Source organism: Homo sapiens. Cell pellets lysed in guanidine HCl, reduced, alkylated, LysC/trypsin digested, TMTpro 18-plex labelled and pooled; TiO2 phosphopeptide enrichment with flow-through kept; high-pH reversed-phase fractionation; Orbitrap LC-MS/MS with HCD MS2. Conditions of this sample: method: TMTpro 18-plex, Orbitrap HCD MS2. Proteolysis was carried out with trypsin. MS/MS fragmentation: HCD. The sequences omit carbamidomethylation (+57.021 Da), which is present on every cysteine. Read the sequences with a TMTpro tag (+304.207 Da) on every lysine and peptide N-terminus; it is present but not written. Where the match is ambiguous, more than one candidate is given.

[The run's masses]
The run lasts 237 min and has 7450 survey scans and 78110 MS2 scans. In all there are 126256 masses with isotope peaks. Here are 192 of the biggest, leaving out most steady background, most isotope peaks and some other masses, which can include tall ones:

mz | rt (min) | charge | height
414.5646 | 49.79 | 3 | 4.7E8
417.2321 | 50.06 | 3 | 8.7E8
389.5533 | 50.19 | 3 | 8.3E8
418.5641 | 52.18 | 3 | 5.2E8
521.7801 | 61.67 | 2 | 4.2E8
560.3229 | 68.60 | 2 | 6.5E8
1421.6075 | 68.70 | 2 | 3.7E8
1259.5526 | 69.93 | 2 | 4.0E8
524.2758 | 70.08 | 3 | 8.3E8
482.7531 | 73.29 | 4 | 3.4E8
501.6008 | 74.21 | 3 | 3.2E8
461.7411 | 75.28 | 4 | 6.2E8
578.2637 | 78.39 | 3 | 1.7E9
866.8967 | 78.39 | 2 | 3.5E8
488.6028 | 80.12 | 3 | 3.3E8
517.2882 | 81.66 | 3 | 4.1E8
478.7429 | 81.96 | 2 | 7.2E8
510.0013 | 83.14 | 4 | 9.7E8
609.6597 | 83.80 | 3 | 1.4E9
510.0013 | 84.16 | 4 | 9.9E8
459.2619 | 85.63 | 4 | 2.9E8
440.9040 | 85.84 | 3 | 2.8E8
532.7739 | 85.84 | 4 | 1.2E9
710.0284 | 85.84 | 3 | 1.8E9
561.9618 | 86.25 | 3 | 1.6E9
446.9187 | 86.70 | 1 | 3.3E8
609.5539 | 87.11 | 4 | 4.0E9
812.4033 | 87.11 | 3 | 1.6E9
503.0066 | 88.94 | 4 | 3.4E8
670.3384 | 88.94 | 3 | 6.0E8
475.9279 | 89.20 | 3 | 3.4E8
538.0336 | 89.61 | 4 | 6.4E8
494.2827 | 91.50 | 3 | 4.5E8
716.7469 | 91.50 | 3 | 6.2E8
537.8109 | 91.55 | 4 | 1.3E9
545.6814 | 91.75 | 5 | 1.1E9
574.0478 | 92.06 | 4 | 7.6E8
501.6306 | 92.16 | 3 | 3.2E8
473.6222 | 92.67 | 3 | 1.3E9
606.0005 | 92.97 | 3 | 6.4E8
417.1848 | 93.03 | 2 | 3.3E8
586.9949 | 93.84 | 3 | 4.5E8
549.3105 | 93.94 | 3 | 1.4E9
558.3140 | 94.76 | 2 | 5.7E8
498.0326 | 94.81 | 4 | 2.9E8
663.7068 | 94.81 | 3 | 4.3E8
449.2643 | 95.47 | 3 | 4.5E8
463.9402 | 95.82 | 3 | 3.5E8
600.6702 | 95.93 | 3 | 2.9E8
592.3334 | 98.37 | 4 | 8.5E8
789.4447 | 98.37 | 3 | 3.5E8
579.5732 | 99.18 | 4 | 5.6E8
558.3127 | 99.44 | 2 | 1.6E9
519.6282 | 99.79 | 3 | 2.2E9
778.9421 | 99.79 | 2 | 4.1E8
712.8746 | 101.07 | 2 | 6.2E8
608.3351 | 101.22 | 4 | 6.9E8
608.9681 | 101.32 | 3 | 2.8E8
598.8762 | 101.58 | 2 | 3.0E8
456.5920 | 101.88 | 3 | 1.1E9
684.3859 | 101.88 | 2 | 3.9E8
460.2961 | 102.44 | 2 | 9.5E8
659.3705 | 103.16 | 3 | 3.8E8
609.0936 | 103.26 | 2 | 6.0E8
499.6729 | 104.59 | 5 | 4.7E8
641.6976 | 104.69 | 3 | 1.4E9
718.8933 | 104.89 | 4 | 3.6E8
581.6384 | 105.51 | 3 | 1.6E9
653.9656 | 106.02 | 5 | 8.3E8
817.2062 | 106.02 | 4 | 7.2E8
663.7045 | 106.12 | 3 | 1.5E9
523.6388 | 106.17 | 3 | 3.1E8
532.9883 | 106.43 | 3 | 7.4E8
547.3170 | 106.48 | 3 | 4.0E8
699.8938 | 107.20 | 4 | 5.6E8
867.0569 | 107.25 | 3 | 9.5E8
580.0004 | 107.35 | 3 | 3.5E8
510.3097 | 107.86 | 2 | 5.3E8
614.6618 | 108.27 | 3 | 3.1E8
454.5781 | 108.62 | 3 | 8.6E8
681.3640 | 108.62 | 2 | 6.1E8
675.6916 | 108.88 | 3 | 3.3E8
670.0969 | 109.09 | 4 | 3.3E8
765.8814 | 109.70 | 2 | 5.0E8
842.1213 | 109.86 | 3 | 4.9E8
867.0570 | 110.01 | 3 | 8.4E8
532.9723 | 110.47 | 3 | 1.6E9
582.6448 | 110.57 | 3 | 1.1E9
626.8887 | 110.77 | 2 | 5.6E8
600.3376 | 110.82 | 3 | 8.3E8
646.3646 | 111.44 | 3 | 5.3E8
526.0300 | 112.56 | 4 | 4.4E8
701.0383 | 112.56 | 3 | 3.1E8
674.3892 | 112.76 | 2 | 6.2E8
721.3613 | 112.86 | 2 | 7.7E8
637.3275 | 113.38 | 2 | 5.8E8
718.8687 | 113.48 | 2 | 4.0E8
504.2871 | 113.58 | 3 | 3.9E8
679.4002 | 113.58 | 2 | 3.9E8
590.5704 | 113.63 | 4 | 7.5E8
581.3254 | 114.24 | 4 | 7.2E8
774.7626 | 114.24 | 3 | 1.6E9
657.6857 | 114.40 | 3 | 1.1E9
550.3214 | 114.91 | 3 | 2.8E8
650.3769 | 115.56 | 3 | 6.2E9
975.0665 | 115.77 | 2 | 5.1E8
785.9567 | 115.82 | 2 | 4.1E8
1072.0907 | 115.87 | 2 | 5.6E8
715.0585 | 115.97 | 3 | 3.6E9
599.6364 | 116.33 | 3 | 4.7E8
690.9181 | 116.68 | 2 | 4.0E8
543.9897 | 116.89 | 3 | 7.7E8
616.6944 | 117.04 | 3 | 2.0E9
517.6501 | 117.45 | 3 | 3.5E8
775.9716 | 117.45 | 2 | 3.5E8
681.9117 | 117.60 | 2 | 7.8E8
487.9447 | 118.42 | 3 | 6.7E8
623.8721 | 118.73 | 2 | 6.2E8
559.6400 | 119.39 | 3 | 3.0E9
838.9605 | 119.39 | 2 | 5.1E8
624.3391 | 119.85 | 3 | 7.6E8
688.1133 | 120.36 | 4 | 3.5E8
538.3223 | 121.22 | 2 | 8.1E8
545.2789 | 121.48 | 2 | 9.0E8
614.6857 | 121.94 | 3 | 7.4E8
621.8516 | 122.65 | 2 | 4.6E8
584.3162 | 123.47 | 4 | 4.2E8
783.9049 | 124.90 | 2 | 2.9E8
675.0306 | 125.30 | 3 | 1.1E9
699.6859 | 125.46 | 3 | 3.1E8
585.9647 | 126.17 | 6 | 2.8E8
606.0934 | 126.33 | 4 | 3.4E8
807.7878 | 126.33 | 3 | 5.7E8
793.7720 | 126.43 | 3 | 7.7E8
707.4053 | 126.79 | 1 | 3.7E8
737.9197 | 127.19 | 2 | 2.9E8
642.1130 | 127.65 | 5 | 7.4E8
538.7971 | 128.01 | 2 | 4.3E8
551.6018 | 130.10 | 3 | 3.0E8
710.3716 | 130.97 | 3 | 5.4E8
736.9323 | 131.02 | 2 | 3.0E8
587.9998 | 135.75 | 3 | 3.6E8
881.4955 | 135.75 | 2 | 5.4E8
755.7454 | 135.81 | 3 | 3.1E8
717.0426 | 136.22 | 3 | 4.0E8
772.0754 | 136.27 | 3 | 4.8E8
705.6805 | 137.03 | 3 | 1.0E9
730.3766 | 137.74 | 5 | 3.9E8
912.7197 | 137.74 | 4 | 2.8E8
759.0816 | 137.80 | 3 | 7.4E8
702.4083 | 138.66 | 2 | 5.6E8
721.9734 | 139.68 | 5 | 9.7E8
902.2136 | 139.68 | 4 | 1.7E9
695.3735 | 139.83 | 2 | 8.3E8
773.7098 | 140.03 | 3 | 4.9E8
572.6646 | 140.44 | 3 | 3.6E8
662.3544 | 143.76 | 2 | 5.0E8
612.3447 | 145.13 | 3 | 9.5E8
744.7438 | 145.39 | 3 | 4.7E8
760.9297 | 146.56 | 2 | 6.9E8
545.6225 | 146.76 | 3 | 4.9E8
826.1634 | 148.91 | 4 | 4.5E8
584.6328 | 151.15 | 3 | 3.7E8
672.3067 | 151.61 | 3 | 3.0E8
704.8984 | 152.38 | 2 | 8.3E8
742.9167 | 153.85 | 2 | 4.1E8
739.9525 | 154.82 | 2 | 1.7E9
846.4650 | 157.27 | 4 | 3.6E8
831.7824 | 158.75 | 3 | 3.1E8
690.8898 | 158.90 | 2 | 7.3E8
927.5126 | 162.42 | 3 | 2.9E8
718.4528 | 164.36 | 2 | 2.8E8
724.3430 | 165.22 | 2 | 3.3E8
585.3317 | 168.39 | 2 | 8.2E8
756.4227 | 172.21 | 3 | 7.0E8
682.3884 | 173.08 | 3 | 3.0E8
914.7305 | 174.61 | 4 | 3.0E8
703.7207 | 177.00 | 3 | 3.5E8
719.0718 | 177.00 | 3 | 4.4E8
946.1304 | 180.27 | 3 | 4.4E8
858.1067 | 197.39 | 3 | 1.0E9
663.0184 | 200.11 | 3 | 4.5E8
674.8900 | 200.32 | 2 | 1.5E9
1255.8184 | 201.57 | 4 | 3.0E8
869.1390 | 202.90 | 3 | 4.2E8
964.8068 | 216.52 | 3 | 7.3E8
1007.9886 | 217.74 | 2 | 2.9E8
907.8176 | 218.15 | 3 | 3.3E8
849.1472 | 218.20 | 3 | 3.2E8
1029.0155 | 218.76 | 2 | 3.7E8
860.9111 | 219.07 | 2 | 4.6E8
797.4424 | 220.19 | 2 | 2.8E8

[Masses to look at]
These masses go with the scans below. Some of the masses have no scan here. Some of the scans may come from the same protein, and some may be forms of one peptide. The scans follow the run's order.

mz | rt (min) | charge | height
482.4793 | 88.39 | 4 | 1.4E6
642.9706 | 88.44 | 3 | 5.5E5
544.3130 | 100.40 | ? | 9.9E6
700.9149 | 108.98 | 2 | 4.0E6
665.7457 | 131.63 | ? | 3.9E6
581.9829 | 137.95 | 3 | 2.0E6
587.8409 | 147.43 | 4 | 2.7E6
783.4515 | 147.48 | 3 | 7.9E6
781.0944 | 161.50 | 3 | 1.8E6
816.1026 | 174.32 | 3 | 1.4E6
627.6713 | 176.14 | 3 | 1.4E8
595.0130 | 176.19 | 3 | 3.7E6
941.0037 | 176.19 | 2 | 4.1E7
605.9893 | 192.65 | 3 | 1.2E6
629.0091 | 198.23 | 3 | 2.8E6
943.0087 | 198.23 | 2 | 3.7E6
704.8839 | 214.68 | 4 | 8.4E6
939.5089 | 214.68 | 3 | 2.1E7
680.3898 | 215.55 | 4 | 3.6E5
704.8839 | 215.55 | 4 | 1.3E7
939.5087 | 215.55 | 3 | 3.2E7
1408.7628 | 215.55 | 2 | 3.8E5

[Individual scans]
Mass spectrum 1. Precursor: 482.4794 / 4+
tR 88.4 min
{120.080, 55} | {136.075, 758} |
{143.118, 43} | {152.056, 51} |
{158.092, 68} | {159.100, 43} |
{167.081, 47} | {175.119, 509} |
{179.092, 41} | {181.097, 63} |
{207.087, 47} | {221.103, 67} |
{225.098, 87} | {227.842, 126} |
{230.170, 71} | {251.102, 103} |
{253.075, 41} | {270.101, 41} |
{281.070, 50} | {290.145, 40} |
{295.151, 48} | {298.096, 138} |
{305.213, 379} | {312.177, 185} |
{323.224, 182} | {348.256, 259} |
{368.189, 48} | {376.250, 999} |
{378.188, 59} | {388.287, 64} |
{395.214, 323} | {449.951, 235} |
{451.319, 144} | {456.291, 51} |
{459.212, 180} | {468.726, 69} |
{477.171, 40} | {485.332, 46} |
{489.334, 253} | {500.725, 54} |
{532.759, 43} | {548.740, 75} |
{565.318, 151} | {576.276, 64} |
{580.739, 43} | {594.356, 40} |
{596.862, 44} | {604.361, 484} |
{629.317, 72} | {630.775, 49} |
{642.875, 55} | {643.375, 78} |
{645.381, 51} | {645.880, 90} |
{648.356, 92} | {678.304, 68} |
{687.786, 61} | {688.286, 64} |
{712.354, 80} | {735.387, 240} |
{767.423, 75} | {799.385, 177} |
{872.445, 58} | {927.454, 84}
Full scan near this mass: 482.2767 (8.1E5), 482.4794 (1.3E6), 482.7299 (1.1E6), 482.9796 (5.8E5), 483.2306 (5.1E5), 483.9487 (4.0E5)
Candidates:
1. ALDYCHSM(ox)GIM(ox)HR (99%)
Annotation: [(136.075, "immonium Y"), (158.092, "y1-NH3+"), (175.119, "y1+"), (207.087, "HS-H2O internal"), (225.098, "HS internal"), (270.101, "CH-CO internal"), (295.151, "y2-NH3+"), (298.096, "CH internal"), (305.213, "intact tag"), (312.177, "y2+"), (348.256, "a1+"), (376.250, "b1+"), (395.214, "y3-CH4SO+"), (459.212, "y3+"), (468.726, "y8-CH4SO++"), (489.334, "b2+"), (500.725, "y8++"), (532.759, "b6++"), (548.740, "y9-CH4SO++"), (565.318, "y5-CH4SO+"), (576.276, "b7++"), (580.739, "y9++"), (604.361, "b3+"), (629.317, "y5+"), (678.304, "b9++"), (712.354, "y6-CH4SO+"), (767.423, "b4+"), (799.385, "y7-CH4SO+"), (927.454, "b5+")]

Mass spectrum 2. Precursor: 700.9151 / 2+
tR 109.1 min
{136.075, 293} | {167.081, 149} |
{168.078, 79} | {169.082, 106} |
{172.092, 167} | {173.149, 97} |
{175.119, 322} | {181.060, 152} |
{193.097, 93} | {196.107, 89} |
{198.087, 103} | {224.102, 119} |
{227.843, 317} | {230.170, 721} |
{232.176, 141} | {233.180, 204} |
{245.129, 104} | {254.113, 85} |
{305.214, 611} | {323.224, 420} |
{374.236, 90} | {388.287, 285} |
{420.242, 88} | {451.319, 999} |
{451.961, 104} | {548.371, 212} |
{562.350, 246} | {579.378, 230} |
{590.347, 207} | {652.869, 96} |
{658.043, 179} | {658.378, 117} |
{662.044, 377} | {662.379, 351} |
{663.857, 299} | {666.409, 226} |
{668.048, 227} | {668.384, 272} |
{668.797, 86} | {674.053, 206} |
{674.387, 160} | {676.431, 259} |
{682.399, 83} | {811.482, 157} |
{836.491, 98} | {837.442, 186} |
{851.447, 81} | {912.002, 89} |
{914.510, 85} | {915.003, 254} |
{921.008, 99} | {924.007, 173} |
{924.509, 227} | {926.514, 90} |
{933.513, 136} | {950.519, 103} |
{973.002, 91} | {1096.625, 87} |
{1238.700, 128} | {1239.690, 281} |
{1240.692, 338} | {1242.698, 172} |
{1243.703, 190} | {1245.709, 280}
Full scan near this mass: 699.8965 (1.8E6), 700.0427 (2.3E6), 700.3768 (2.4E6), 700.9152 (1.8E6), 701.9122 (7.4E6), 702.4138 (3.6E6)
Candidates:
1. GIDSSSVK (90%)
Annotation: [(305.214, "intact tag"), (451.319, "y1+"), (562.350, "a3+"), (590.347, "b3+"), (811.482, "y5+"), (851.447, "b6+"), (926.514, "y6+"), (950.519, "b7+")]

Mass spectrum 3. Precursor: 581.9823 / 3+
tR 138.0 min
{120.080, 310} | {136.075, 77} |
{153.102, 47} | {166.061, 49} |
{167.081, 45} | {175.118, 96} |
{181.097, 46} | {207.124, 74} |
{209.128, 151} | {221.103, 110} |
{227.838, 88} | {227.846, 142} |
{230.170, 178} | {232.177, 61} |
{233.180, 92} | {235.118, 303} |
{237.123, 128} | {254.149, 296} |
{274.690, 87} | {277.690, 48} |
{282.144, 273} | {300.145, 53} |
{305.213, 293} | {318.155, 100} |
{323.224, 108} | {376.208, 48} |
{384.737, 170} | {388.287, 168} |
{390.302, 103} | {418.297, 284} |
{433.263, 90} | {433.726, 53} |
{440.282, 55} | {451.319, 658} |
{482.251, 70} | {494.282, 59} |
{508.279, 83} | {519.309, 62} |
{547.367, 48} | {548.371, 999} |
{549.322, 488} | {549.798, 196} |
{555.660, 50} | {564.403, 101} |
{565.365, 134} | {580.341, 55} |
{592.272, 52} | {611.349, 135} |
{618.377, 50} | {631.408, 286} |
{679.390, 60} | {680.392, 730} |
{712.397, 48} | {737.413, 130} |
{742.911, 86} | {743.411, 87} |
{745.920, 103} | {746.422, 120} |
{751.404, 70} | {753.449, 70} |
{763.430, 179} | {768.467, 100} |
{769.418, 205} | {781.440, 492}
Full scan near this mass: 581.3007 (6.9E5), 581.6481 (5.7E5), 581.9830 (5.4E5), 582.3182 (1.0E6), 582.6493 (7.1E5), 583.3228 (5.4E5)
Candidates:
1. LFDTPHT(ph)PK (99%)
Annotation: [(120.080, "immonium F"), (207.124, "PH-CO internal"), (235.118, "PH internal"), (274.690, "y2++"), (305.213, "intact tag"), (384.737, "y4-H3PO4++"), (390.302, "a1+"), (418.297, "b1+"), (433.263, "y5-H3PO4++"), (433.726, "y4++"), (451.319, "y1+"), (482.251, "y5++"), (508.279, "b6++"), (548.371, "y2+"), (549.322, "p-H3PO4+++"), (549.798, "b7-H3PO4++"), (565.365, "b2+"), (631.408, "y3-H3PO4+"), (680.392, "b3+"), (753.449, "a4+"), (763.430, "b4-H2O+"), (768.467, "y4-H3PO4+"), (781.440, "b4+")]

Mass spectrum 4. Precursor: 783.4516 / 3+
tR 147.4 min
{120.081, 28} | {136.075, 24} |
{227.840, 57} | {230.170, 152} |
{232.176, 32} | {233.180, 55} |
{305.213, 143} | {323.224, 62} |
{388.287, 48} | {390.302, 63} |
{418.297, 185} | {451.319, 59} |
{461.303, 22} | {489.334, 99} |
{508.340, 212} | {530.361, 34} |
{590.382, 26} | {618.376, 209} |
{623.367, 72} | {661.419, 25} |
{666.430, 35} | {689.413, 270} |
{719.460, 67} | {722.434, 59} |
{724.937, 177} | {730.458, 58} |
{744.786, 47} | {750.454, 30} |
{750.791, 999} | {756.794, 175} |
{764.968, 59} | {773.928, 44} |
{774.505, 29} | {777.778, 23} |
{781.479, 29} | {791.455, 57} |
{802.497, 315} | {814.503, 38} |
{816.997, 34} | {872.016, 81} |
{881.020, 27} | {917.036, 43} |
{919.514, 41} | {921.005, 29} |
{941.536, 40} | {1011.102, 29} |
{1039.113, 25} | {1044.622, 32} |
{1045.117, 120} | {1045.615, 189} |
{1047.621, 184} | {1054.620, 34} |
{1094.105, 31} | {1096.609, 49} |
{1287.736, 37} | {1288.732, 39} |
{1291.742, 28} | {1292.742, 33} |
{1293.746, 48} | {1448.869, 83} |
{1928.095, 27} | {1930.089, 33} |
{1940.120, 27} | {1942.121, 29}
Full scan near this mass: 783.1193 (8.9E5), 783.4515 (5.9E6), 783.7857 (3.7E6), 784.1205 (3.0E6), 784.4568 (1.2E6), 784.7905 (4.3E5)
Candidates:
1. LAEALPKQS(ph)VDGK (99%)
Annotation: [(305.213, "intact tag"), (390.302, "a1+"), (418.297, "b1+"), (451.319, "y1+"), (489.334, "b2+"), (508.340, "y2+"), (530.361, "PK internal"), (590.382, "a3+"), (618.376, "b3+"), (623.367, "y3+"), (661.419, "a4+"), (666.430, "b7++"), (689.413, "b4+"), (722.434, "y4+"), (724.937, "y8-H3PO4++"), (730.458, "b8++"), (750.791, "p-H3PO4+++"), (764.968, "b9-H3PO4++"), (773.928, "y8++"), (774.505, "a5+"), (777.778, "p-NH3+++"), (781.479, "y9-H3PO4++"), (791.455, "y5-H3PO4+"), (802.497, "b5+"), (814.503, "b10-H3PO4++"), (816.997, "y10-H3PO4++"), (872.016, "b11-H3PO4++"), (917.036, "y12-H3PO4++"), (919.514, "y6-H3PO4+"), (921.005, "b11++"), (1448.869, "y8-H3PO4+")]

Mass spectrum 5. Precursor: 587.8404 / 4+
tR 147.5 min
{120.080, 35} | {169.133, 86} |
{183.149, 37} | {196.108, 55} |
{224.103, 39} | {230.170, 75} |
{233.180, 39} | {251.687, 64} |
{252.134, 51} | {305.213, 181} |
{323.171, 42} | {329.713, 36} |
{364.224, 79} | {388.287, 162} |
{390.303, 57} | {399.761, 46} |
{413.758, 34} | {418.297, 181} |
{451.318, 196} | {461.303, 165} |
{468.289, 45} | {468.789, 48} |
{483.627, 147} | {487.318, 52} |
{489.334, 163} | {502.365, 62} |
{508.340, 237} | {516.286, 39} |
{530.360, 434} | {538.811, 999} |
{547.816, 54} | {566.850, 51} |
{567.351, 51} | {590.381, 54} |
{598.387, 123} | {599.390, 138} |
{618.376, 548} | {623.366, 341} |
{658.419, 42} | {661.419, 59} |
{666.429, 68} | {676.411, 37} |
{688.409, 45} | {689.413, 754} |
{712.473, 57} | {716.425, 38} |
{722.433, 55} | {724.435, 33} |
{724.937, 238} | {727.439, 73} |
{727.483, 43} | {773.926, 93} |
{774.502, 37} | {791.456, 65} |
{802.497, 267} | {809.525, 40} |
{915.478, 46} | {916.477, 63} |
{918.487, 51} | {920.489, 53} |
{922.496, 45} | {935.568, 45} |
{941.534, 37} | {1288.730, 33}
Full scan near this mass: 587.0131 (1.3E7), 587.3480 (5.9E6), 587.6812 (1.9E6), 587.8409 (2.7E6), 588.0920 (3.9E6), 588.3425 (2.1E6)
Same neutral mass as scan 4, at another charge and at about the same time. The peaks in common include scan 4's b4+, b5+, b7++, y1+, y2+, y3+, y4+ and y8++.
Candidates:
1. LAEALPKQS(ph)VDGK (99%)
Annotation: [(305.213, "intact tag"), (390.303, "a1+"), (418.297, "b1+"), (451.318, "y1+"), (489.334, "b2+"), (502.365, "PK-CO internal"), (508.340, "y2+"), (516.286, "y8+++"), (530.360, "PK internal"), (590.381, "a3+"), (618.376, "b3+"), (623.366, "y3+"), (658.419, "PKQ internal"), (661.419, "a4+"), (666.429, "b7++"), (676.411, "y7-H3PO4++"), (689.413, "b4+"), (722.433, "y4+"), (724.937, "y8-H3PO4++"), (773.926, "y8++"), (774.502, "a5+"), (791.456, "y5-H3PO4+"), (802.497, "b5+")]

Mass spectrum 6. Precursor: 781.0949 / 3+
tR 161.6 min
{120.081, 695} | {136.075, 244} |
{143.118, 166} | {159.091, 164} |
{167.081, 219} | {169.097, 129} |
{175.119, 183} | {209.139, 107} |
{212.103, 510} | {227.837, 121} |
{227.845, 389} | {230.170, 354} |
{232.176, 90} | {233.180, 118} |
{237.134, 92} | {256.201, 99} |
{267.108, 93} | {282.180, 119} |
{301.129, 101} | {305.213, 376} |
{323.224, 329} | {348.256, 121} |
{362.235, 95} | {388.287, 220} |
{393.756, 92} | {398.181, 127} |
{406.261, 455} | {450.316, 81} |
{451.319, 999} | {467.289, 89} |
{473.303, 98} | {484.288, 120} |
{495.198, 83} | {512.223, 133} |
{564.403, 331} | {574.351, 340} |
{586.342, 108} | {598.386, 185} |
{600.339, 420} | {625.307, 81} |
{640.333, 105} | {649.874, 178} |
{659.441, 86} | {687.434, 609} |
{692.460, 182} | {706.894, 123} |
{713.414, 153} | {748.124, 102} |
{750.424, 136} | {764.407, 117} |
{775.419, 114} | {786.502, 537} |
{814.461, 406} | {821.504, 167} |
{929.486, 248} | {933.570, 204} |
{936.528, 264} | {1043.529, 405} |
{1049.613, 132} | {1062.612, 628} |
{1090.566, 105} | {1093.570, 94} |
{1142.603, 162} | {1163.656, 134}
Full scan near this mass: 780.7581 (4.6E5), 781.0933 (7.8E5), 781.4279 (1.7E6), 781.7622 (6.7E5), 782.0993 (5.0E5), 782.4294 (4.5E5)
Candidates:
1. TPALVFEHVNN(deam)TDFK (99%)
Annotation: [(120.081, "immonium F"), (169.097, "PA internal"), (209.139, "HV-CO internal"), (237.134, "HV internal"), (267.108, "EH internal"), (282.180, "PAL internal"), (305.213, "intact tag"), (406.261, "b1+"), (451.319, "y1+"), (574.351, "b3+"), (598.386, "y2+"), (600.339, "b8++"), (640.333, "y8++"), (649.874, "b9++"), (659.441, "a4+"), (687.434, "b4+"), (706.894, "b10++"), (713.414, "y3+"), (764.407, "b11++"), (775.419, "p-NH3+++"), (786.502, "b5+"), (814.461, "y4+"), (929.486, "y5+"), (933.570, "b6+"), (1043.529, "y6+"), (1062.612, "b7+"), (1142.603, "y7+")]

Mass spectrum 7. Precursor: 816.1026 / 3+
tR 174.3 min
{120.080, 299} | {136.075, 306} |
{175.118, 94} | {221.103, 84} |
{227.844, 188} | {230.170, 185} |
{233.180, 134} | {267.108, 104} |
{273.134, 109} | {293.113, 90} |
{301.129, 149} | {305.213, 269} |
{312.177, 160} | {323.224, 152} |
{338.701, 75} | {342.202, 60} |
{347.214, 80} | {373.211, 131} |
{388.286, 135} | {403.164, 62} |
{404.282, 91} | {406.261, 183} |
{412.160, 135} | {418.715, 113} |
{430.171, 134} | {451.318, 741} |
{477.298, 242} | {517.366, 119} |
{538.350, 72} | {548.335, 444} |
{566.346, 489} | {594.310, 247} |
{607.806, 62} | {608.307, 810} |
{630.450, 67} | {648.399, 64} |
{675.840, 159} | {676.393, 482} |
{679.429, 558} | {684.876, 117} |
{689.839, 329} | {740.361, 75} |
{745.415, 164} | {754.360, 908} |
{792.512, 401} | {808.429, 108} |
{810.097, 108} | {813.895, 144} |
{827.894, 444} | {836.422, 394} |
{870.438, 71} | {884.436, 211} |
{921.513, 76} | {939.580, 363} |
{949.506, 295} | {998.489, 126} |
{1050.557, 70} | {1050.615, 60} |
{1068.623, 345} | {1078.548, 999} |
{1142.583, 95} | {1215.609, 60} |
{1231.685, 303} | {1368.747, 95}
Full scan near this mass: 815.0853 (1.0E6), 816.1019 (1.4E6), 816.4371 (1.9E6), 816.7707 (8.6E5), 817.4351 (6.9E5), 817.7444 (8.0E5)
Candidates:
1. TAAQCLEHYEFLLDK (99%)
Annotation: [(120.080, "immonium F"), (136.075, "immonium Y"), (267.108, "EH internal"), (273.134, "HY-CO internal"), (293.113, "YE internal"), (301.129, "HY internal"), (305.213, "intact tag"), (342.202, "LLD internal"), (403.164, "CLE internal"), (406.261, "b1+"), (412.160, "EHY-H2O internal"), (430.171, "EHY internal"), (451.318, "y1+"), (477.298, "b2+"), (548.335, "b3+"), (566.346, "y2+"), (608.307, "b8++"), (648.399, "a4+"), (676.393, "b4+"), (679.429, "y3+"), (684.876, "y8++"), (689.839, "b9++"), (754.360, "b10++"), (792.512, "y4+"), (808.429, "a5+"), (810.097, "p-H2O+++"), (827.894, "b11++"), (836.422, "b5+"), (884.436, "b12++"), (921.513, "a6+"), (939.580, "y5+"), (949.506, "b6+"), (998.489, "b14++"), (1050.557, "a7+"), (1050.615, "y6-H2O+"), (1068.623, "y6+"), (1078.548, "b7+"), (1215.609, "b8+"), (1231.685, "y7+"), (1368.747, "y8+")]

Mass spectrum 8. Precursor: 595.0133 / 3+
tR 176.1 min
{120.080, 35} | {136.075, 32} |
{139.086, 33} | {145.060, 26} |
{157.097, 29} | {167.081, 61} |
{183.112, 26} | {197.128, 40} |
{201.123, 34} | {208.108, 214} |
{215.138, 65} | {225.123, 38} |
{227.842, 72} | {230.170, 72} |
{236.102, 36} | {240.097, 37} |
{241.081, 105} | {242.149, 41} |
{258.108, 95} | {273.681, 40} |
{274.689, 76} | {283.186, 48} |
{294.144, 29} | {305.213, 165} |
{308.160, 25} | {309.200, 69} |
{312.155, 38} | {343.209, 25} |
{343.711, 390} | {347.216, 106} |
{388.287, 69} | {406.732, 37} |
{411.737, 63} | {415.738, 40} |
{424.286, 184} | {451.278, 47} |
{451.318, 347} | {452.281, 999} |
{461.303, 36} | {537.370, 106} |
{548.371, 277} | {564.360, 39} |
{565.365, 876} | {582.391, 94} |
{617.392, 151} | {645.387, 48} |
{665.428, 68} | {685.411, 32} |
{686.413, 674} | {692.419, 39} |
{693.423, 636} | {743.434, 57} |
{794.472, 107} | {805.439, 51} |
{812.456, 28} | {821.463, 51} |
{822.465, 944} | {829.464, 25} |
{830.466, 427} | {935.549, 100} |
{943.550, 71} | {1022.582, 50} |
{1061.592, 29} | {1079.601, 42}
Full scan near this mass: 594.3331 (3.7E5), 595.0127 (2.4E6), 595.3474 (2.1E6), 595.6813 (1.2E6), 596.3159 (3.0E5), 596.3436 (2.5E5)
Candidates:
1. FIQELSGSS(-h2o)PK (90%)
Annotation: [(120.080, "immonium F"), (139.086, "S(-h2o)P-CO internal"), (145.060, "SG internal"), (167.081, "S(-h2o)P internal"), (183.112, "LS-H2O internal"), (201.123, "LS internal"), (240.097, "QE-H2O internal"), (242.149, "IQ internal"), (258.108, "QE internal"), (274.689, "y2++"), (305.213, "intact tag"), (309.200, "y3++"), (343.711, "y4-H2O++"), (415.738, "y6-H2O++"), (424.286, "a1+"), (451.318, "y1+"), (452.281, "b1+"), (537.370, "a2+"), (548.371, "y2+"), (565.365, "b2+"), (617.392, "y3+"), (665.428, "a3+"), (686.413, "y4-H2O+"), (693.423, "b3+"), (743.434, "y5-H2O+"), (794.472, "a4+"), (805.439, "b4-NH3+"), (822.465, "b4+"), (830.466, "y6-H2O+"), (935.549, "b5+"), (943.550, "y7-H2O+"), (1022.582, "b6+"), (1061.592, "b7-H2O+"), (1079.601, "b7+")]

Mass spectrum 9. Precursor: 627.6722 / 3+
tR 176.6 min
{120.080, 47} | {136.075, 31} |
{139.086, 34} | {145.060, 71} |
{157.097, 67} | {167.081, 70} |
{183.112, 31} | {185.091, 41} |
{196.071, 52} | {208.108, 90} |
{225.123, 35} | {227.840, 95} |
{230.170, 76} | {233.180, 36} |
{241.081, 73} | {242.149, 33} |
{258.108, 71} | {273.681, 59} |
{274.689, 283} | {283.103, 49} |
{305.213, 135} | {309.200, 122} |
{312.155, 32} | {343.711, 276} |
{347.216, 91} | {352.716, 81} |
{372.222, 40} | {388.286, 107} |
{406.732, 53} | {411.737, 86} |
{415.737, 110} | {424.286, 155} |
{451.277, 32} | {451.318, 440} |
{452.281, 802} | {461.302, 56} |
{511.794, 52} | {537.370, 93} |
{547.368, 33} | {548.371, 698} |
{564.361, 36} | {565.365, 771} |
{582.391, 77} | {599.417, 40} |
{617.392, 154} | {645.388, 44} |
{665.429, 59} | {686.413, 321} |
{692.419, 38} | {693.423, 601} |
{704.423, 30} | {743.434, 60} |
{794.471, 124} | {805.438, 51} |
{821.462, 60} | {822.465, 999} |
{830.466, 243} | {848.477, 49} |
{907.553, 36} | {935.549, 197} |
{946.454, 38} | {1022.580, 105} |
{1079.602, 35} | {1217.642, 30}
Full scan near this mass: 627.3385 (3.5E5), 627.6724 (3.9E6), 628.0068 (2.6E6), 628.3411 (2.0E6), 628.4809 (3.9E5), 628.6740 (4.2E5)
Against scan 8, this peptide measures about 97.98 Da heavier. The peaks in common include that scan's b3+, b4+, b5+, b6+, b7+, y1+, y2+ and y2++.
Candidates:
1. FIQELSGSS(ph)PK (99%)
Annotation: [(120.080, "immonium F"), (145.060, "SG internal"), (242.149, "IQ internal"), (258.108, "QE internal"), (274.689, "y2++"), (305.213, "intact tag"), (309.200, "y3-H3PO4++"), (352.716, "y4-H3PO4++"), (424.286, "a1+"), (451.318, "y1+"), (452.281, "b1+"), (537.370, "a2+"), (548.371, "y2+"), (565.365, "b2+"), (617.392, "y3-H3PO4+"), (665.429, "a3+"), (693.423, "b3+"), (704.423, "y4-H3PO4+"), (794.471, "a4+"), (805.438, "b4-NH3+"), (822.465, "b4+"), (848.477, "y6-H3PO4+"), (907.553, "a5+"), (935.549, "b5+"), (946.454, "y6+"), (1022.580, "b6+"), (1079.602, "b7+")]

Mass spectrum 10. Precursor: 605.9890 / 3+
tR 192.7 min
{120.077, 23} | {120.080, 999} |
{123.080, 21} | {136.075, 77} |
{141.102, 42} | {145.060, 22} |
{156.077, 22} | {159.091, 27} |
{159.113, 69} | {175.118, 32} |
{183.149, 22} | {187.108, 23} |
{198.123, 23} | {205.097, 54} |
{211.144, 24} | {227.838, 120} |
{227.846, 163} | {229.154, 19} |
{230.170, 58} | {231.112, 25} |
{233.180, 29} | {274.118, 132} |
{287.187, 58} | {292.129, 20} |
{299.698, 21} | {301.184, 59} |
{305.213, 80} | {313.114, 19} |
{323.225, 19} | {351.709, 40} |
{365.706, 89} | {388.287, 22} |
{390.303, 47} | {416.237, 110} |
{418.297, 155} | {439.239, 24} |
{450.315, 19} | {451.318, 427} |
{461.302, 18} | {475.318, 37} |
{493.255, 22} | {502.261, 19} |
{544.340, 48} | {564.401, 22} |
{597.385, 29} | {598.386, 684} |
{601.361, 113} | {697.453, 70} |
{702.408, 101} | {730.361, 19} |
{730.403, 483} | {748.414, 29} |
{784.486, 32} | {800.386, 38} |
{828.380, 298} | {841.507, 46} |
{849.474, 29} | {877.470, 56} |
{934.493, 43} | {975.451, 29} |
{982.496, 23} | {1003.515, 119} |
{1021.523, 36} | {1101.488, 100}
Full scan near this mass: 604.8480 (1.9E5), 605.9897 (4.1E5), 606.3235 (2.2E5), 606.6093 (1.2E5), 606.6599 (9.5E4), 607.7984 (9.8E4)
Candidates:
1. IGS(ph)GEFGSVFK (99%)
Annotation: [(120.080, "immonium F"), (145.060, "GS internal"), (159.113, "SV-CO internal"), (187.108, "SV internal"), (205.097, "FG internal"), (274.118, "FGS-H2O internal"), (292.129, "FGS internal"), (299.698, "y2++"), (305.213, "intact tag"), (390.303, "a1+"), (418.297, "b1+"), (451.318, "y1+"), (475.318, "b2+"), (544.340, "b3-H3PO4+"), (598.386, "y2+"), (601.361, "b4-H3PO4+"), (697.453, "y3+"), (730.403, "b5-H3PO4+"), (784.486, "y4+"), (800.386, "a5+"), (828.380, "b5+"), (841.507, "y5+"), (877.470, "b6-H3PO4+"), (934.493, "b7-H3PO4+"), (975.451, "b6+"), (1021.523, "b8-H3PO4+"), (1101.488, "b8-H2O+")]

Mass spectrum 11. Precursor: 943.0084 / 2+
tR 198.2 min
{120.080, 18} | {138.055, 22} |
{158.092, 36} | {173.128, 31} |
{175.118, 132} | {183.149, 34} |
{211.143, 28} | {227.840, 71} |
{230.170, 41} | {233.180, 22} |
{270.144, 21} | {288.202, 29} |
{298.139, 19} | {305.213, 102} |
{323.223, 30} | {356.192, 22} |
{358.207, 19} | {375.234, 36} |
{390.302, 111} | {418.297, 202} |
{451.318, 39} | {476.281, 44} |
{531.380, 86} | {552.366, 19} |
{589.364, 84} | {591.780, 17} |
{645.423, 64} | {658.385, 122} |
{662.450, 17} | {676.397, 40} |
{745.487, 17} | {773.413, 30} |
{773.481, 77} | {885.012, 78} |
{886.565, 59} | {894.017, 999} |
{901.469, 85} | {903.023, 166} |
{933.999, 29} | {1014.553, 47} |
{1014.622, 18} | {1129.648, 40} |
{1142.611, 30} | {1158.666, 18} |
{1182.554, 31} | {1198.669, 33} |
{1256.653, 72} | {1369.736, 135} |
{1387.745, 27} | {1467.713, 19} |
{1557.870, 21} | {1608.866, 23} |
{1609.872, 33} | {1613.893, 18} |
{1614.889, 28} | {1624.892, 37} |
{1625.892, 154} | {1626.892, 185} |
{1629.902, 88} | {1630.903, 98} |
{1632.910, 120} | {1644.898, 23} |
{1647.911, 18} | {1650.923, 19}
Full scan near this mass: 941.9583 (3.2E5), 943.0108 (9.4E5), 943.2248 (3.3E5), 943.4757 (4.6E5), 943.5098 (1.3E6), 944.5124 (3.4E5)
Candidates:
1. ILNQLGADS(ph)LTSLR (99%)
Annotation: [(158.092, "y1-NH3+"), (175.118, "y1+"), (288.202, "y2+"), (305.213, "intact tag"), (356.192, "LNQ internal"), (358.207, "y3-NH3+"), (375.234, "y3+"), (390.302, "a1+"), (418.297, "b1+"), (476.281, "y4+"), (531.380, "b2+"), (589.364, "y5+"), (645.423, "b3+"), (658.385, "y6-H3PO4+"), (745.487, "a4+"), (773.413, "y7-H3PO4+"), (773.481, "b4+"), (886.565, "b5+"), (894.017, "p-H3PO4++"), (901.469, "y9-H3PO4+"), (933.999, "p-H2O++"), (1014.553, "y10-H3PO4+"), (1014.622, "b7+"), (1129.648, "b8+"), (1142.611, "y11-H3PO4+"), (1198.669, "b9-H3PO4+"), (1256.653, "y12-H3PO4+"), (1369.736, "y13-H3PO4+"), (1467.713, "y13+")]

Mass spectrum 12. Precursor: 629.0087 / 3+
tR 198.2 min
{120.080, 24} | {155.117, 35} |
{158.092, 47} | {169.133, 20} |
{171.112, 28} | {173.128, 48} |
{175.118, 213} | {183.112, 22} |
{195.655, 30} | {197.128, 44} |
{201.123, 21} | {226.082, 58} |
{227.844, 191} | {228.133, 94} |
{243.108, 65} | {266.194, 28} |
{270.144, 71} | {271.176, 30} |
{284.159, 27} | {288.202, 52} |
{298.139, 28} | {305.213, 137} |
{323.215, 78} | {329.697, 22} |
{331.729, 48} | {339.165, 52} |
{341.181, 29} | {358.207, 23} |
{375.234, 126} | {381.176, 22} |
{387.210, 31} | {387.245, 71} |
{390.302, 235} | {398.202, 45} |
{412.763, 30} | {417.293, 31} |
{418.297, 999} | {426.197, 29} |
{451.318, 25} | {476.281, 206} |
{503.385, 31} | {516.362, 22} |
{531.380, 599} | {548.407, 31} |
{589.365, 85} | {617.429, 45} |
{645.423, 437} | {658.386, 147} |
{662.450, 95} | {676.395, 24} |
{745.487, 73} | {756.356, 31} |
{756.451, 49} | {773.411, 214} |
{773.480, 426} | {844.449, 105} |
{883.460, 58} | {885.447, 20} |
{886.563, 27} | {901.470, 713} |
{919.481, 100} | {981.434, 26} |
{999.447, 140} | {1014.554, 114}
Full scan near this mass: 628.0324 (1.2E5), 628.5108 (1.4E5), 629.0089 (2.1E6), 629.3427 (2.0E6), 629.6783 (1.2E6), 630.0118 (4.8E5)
The same neutral mass as scan 11, in a different charge state and at about the same time. Recurring here: scan 11's b3+, b4+, b5+, y1+, y2+, y3+, y4+ and y5+.
Candidates:
1. ILNQLGADS(ph)LTSLR (99%)
Annotation: [(158.092, "y1-NH3+"), (171.112, "LG internal"), (173.128, "SL-CO internal"), (175.118, "y1+"), (183.112, "SL-H2O internal"), (201.123, "SL internal"), (228.133, "LN internal"), (243.108, "NQ internal"), (271.176, "y2-NH3+"), (288.202, "y2+"), (305.213, "intact tag"), (329.697, "y6-H3PO4++"), (358.207, "y3-NH3+"), (375.234, "y3+"), (387.210, "y7-H3PO4++"), (390.302, "a1+"), (418.297, "b1+"), (476.281, "y4+"), (503.385, "a2+"), (531.380, "b2+"), (589.365, "y5+"), (617.429, "a3+"), (645.423, "b3+"), (658.386, "y6-H3PO4+"), (745.487, "a4+"), (756.356, "y6+"), (756.451, "b4-NH3+"), (773.411, "y7-H3PO4+"), (773.480, "b4+"), (844.449, "y8-H3PO4+"), (886.563, "b5+"), (901.470, "y9-H3PO4+"), (981.434, "y9-H2O+"), (999.447, "y9+"), (1014.554, "y10-H3PO4+")]

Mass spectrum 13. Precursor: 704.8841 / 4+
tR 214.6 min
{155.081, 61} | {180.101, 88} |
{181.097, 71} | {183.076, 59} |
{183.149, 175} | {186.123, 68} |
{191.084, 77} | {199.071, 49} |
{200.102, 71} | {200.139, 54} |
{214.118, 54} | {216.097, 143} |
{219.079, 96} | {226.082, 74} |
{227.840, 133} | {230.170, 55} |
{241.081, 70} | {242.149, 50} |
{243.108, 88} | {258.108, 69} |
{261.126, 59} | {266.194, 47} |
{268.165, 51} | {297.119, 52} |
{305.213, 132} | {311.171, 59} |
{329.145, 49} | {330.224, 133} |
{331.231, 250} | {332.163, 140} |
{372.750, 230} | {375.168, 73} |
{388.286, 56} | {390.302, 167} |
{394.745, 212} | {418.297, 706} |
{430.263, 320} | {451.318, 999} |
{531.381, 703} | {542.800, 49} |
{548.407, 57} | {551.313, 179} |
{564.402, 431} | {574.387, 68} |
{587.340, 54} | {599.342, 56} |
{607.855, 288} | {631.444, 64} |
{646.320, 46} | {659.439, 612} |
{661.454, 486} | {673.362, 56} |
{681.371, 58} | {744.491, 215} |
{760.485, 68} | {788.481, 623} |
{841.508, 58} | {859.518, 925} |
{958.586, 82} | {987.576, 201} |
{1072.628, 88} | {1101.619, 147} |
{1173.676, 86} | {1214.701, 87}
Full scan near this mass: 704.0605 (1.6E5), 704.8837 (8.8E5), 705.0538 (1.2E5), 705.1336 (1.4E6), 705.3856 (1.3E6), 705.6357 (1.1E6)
Candidates:
1. ILQEAQNLM(ox)ALTNVDT(ph)PLK (99%)
Annotation: [(186.123, "NV-CO internal"), (191.084, "M(ox)A-CO internal"), (200.102, "AQ internal"), (214.118, "NV internal"), (216.097, "TN internal"), (219.079, "M(ox)A internal"), (242.149, "LQ internal"), (243.108, "QN internal"), (258.108, "QE internal"), (261.126, "LM(ox) internal"), (305.213, "intact tag"), (329.145, "QEA internal"), (331.231, "y3++"), (332.163, "LM(ox)A internal"), (372.750, "y4-H3PO4++"), (375.168, "NLM(ox) internal"), (390.302, "a1+"), (418.297, "b1+"), (430.263, "y5-H3PO4++"), (451.318, "y1+"), (531.381, "b2+"), (564.402, "y2+"), (587.340, "y8-H3PO4++"), (631.444, "a3+"), (659.439, "b3+"), (661.454, "y3+"), (744.491, "y4-H3PO4+"), (760.485, "a4+"), (788.481, "b4+"), (841.508, "b5-H2O+"), (859.518, "b5+"), (958.586, "y6-H3PO4+"), (987.576, "b6+"), (1072.628, "y7-H3PO4+"), (1101.619, "b7+"), (1173.676, "y8-H3PO4+"), (1214.701, "b8+")]

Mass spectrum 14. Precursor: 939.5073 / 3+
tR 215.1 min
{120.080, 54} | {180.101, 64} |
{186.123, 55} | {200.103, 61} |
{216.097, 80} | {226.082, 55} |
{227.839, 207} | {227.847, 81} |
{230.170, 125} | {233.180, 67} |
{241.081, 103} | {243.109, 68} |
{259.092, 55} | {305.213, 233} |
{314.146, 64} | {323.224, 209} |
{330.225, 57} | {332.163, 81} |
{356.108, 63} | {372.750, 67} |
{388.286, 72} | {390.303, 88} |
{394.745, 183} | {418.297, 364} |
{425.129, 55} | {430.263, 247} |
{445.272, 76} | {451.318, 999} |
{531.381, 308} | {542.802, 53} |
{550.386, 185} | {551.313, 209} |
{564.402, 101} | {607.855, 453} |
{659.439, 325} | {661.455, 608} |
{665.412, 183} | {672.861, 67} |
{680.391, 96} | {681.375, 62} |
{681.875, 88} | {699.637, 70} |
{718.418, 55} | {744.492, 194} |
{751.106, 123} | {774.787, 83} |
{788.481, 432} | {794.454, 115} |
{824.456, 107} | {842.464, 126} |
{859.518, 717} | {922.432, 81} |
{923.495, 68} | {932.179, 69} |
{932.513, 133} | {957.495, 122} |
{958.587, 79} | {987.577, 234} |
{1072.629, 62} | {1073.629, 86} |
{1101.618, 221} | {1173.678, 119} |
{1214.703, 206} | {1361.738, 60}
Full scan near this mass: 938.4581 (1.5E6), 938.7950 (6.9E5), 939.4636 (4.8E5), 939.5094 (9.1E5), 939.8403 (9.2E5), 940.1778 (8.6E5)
The same neutral mass as scan 13, at another charge and at about the same time. Recurring here: scan 13's b4+, b5+, b6+, b7+, b8+, y1+, y2+ and y3+.
Candidates:
1. ILQEAQNLM(ox)ALTNVDT(ph)PLK (99%)
Annotation: [(200.103, "AQ internal"), (216.097, "TN internal"), (243.109, "QN internal"), (305.213, "intact tag"), (314.146, "AQN internal"), (332.163, "LM(ox)A internal"), (372.750, "y4-H3PO4++"), (390.303, "a1+"), (418.297, "b1+"), (430.263, "y5-H3PO4++"), (451.318, "y1+"), (531.381, "b2+"), (564.402, "y2+"), (659.439, "b3+"), (661.455, "y3+"), (744.492, "y4-H3PO4+"), (788.481, "b4+"), (824.456, "y4-H2O+"), (842.464, "y4+"), (859.518, "b5+"), (957.495, "y5+"), (958.587, "y6-H3PO4+"), (987.577, "b6+"), (1072.629, "y7-H3PO4+"), (1073.629, "a7+"), (1101.618, "b7+"), (1173.678, "y8-H3PO4+"), (1214.703, "b8+"), (1361.738, "b9+")]

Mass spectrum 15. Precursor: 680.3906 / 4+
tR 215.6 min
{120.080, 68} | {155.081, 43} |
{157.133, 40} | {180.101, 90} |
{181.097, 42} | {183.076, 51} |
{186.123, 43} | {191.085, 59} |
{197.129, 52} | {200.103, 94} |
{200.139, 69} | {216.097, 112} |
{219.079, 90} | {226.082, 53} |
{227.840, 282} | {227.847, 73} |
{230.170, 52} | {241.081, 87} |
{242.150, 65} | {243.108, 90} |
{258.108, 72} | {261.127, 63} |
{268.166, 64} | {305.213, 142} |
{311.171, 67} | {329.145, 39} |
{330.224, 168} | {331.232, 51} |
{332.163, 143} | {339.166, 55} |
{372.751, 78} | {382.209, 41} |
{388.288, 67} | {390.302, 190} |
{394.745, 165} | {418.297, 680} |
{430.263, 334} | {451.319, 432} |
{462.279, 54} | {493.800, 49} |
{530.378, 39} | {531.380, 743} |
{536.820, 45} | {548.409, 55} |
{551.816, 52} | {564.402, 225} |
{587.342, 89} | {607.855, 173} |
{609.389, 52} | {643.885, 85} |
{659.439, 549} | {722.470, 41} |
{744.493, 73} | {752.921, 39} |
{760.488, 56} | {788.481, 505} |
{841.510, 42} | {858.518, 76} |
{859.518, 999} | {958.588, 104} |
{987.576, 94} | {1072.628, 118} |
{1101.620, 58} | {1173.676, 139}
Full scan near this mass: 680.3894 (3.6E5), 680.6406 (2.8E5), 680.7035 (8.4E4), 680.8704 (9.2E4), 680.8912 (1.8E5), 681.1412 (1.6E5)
Against scan 14, the neutral mass is about 97.97 Da lighter. Recurring here: scan 14's b2+, b3+, b4+, b5+, b6+, b7+, y1+ and y2+. Moved by the same mass: that scan's y4+ to 744.493.
Candidates:
1. ILQEAQNLM(ox)ALTNVDT(-h2o)PLK (85%)
Annotation: [(181.097, "T(-h2o)P internal"), (191.085, "M(ox)A-CO internal"), (200.103, "AQ internal"), (216.097, "TN internal"), (219.079, "M(ox)A internal"), (242.150, "LQ internal"), (243.108, "QN internal"), (258.108, "QE internal"), (261.127, "LM(ox) internal"), (305.213, "intact tag"), (329.145, "QEA internal"), (331.232, "y3++"), (332.163, "LM(ox)A internal"), (372.751, "y4++"), (390.302, "a1+"), (418.297, "b1+"), (430.263, "y5++"), (451.319, "y1+"), (531.380, "b2+"), (536.820, "y7++"), (564.402, "y2+"), (587.342, "y8++"), (643.885, "y9++"), (659.439, "b3+"), (744.493, "y4+"), (752.921, "y11++"), (760.488, "a4+"), (788.481, "b4+"), (841.510, "b5-H2O+"), (859.518, "b5+"), (958.588, "y6+"), (987.576, "b6+"), (1072.628, "y7+"), (1101.620, "b7+"), (1173.676, "y8+")]

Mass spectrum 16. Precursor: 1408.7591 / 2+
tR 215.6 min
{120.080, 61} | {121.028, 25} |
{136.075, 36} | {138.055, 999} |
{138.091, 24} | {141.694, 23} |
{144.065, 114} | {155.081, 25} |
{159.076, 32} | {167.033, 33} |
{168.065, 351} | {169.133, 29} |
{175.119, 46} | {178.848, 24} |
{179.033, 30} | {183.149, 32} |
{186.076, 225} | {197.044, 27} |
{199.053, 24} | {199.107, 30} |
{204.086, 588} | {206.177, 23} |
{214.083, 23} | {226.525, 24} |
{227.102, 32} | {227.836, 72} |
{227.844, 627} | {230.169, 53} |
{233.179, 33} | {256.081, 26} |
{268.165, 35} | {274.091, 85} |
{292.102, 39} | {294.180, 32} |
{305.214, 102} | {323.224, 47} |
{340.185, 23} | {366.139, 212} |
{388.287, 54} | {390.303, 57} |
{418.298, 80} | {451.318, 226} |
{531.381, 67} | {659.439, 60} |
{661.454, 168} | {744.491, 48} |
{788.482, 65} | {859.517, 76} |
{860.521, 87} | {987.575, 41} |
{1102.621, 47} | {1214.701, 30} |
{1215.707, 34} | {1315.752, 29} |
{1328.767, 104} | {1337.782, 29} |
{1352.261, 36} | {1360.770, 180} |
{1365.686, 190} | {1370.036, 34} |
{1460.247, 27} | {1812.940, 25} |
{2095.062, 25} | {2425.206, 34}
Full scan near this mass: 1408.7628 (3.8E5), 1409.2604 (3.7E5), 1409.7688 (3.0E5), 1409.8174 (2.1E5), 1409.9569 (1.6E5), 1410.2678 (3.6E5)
Same neutral mass as scan 14, in a different charge state. The peaks in common include scan 14's b2+, b3+, b4+, b5+, b6+, b8+, y1+ and y3+.
Candidates:
1. ILQEAQNLM(ox)ALTNVDT(ph)PLK (95%)
Annotation: [(305.214, "intact tag"), (390.303, "a1+"), (418.298, "b1+"), (451.318, "y1+"), (531.381, "b2+"), (659.439, "b3+"), (661.454, "y3+"), (744.491, "y4-H3PO4+"), (788.482, "b4+"), (859.517, "b5+"), (987.575, "b6+"), (1214.701, "b8+"), (1215.707, "b8+ isotope")]

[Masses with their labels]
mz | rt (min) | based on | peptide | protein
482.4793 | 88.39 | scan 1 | ALDYCHSM(ox)GIM(ox)HR | CSNK2A1 (or a close relative)
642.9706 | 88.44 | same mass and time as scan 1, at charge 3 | ALDYCHSM(ox)GIM(ox)HR | CSNK2A1 (or a close relative)
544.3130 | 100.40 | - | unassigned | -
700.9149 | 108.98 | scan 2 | GIDSSSVK | WEE1
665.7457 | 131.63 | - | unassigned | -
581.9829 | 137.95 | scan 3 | LFDTPHT(ph)PK | WEE1
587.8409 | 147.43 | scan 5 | LAEALPKQS(ph)VDGK | BTF3
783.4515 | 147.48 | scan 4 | LAEALPKQS(ph)VDGK | BTF3
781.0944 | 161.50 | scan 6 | TPALVFEHVNN(deam)TDFK | CSNK2A1 (or a close relative)
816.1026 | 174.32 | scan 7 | TAAQCLEHYEFLLDK | CDC5L
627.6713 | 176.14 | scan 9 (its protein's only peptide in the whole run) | FIQELSGSS(ph)PK | TFAP4 (rests on one peptide)
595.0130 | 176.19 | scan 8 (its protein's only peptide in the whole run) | FIQELSGSS(-h2o)PK | TFAP4 (rests on one peptide)
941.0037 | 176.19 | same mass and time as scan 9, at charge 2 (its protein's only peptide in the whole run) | FIQELSGSS(ph)PK | TFAP4 (rests on one peptide)
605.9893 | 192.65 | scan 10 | IGS(ph)GEFGSVFK | WEE1
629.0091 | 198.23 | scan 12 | ILNQLGADS(ph)LTSLR | BTF3
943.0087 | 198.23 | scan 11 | ILNQLGADS(ph)LTSLR | BTF3
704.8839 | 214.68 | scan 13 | ILQEAQNLM(ox)ALTNVDT(ph)PLK | CDC5L
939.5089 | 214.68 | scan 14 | ILQEAQNLM(ox)ALTNVDT(ph)PLK | CDC5L
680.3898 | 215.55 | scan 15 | ILQEAQNLM(ox)ALTNVDT(-h2o)PLK | CDC5L
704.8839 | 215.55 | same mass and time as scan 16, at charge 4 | ILQEAQNLM(ox)ALTNVDT(ph)PLK | CDC5L
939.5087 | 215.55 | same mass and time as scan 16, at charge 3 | ILQEAQNLM(ox)ALTNVDT(ph)PLK | CDC5L
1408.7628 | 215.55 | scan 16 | ILQEAQNLM(ox)ALTNVDT(ph)PLK | CDC5L

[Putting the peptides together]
- Scans 1 and 6: 2 peptides of Casein kinase II subunit alpha (CSNK2A1, P68400). These scans cover residues 108-122 and 143-155 of its 391 residues. Each could also come from a close relative.
- Scans 2, 3 and 10: 3 peptides of Wee1-like protein kinase (WEE1, P30291). These scans cover residues 184-192, 200-207 and 305-315 of its 646 residues.
- Scans 4, 5, 11 and 12: 2 peptides of Transcription factor BTF3 (BTF3, P20290). These scans cover residues 150-163 and 165-177 of its 206 residues.
- Scans 7, 13, 14, 15 and 16: 2 peptides of Cell division cycle 5-like protein (CDC5L, Q99459). These scans cover residues 92-106 and 362-380 of its 802 residues.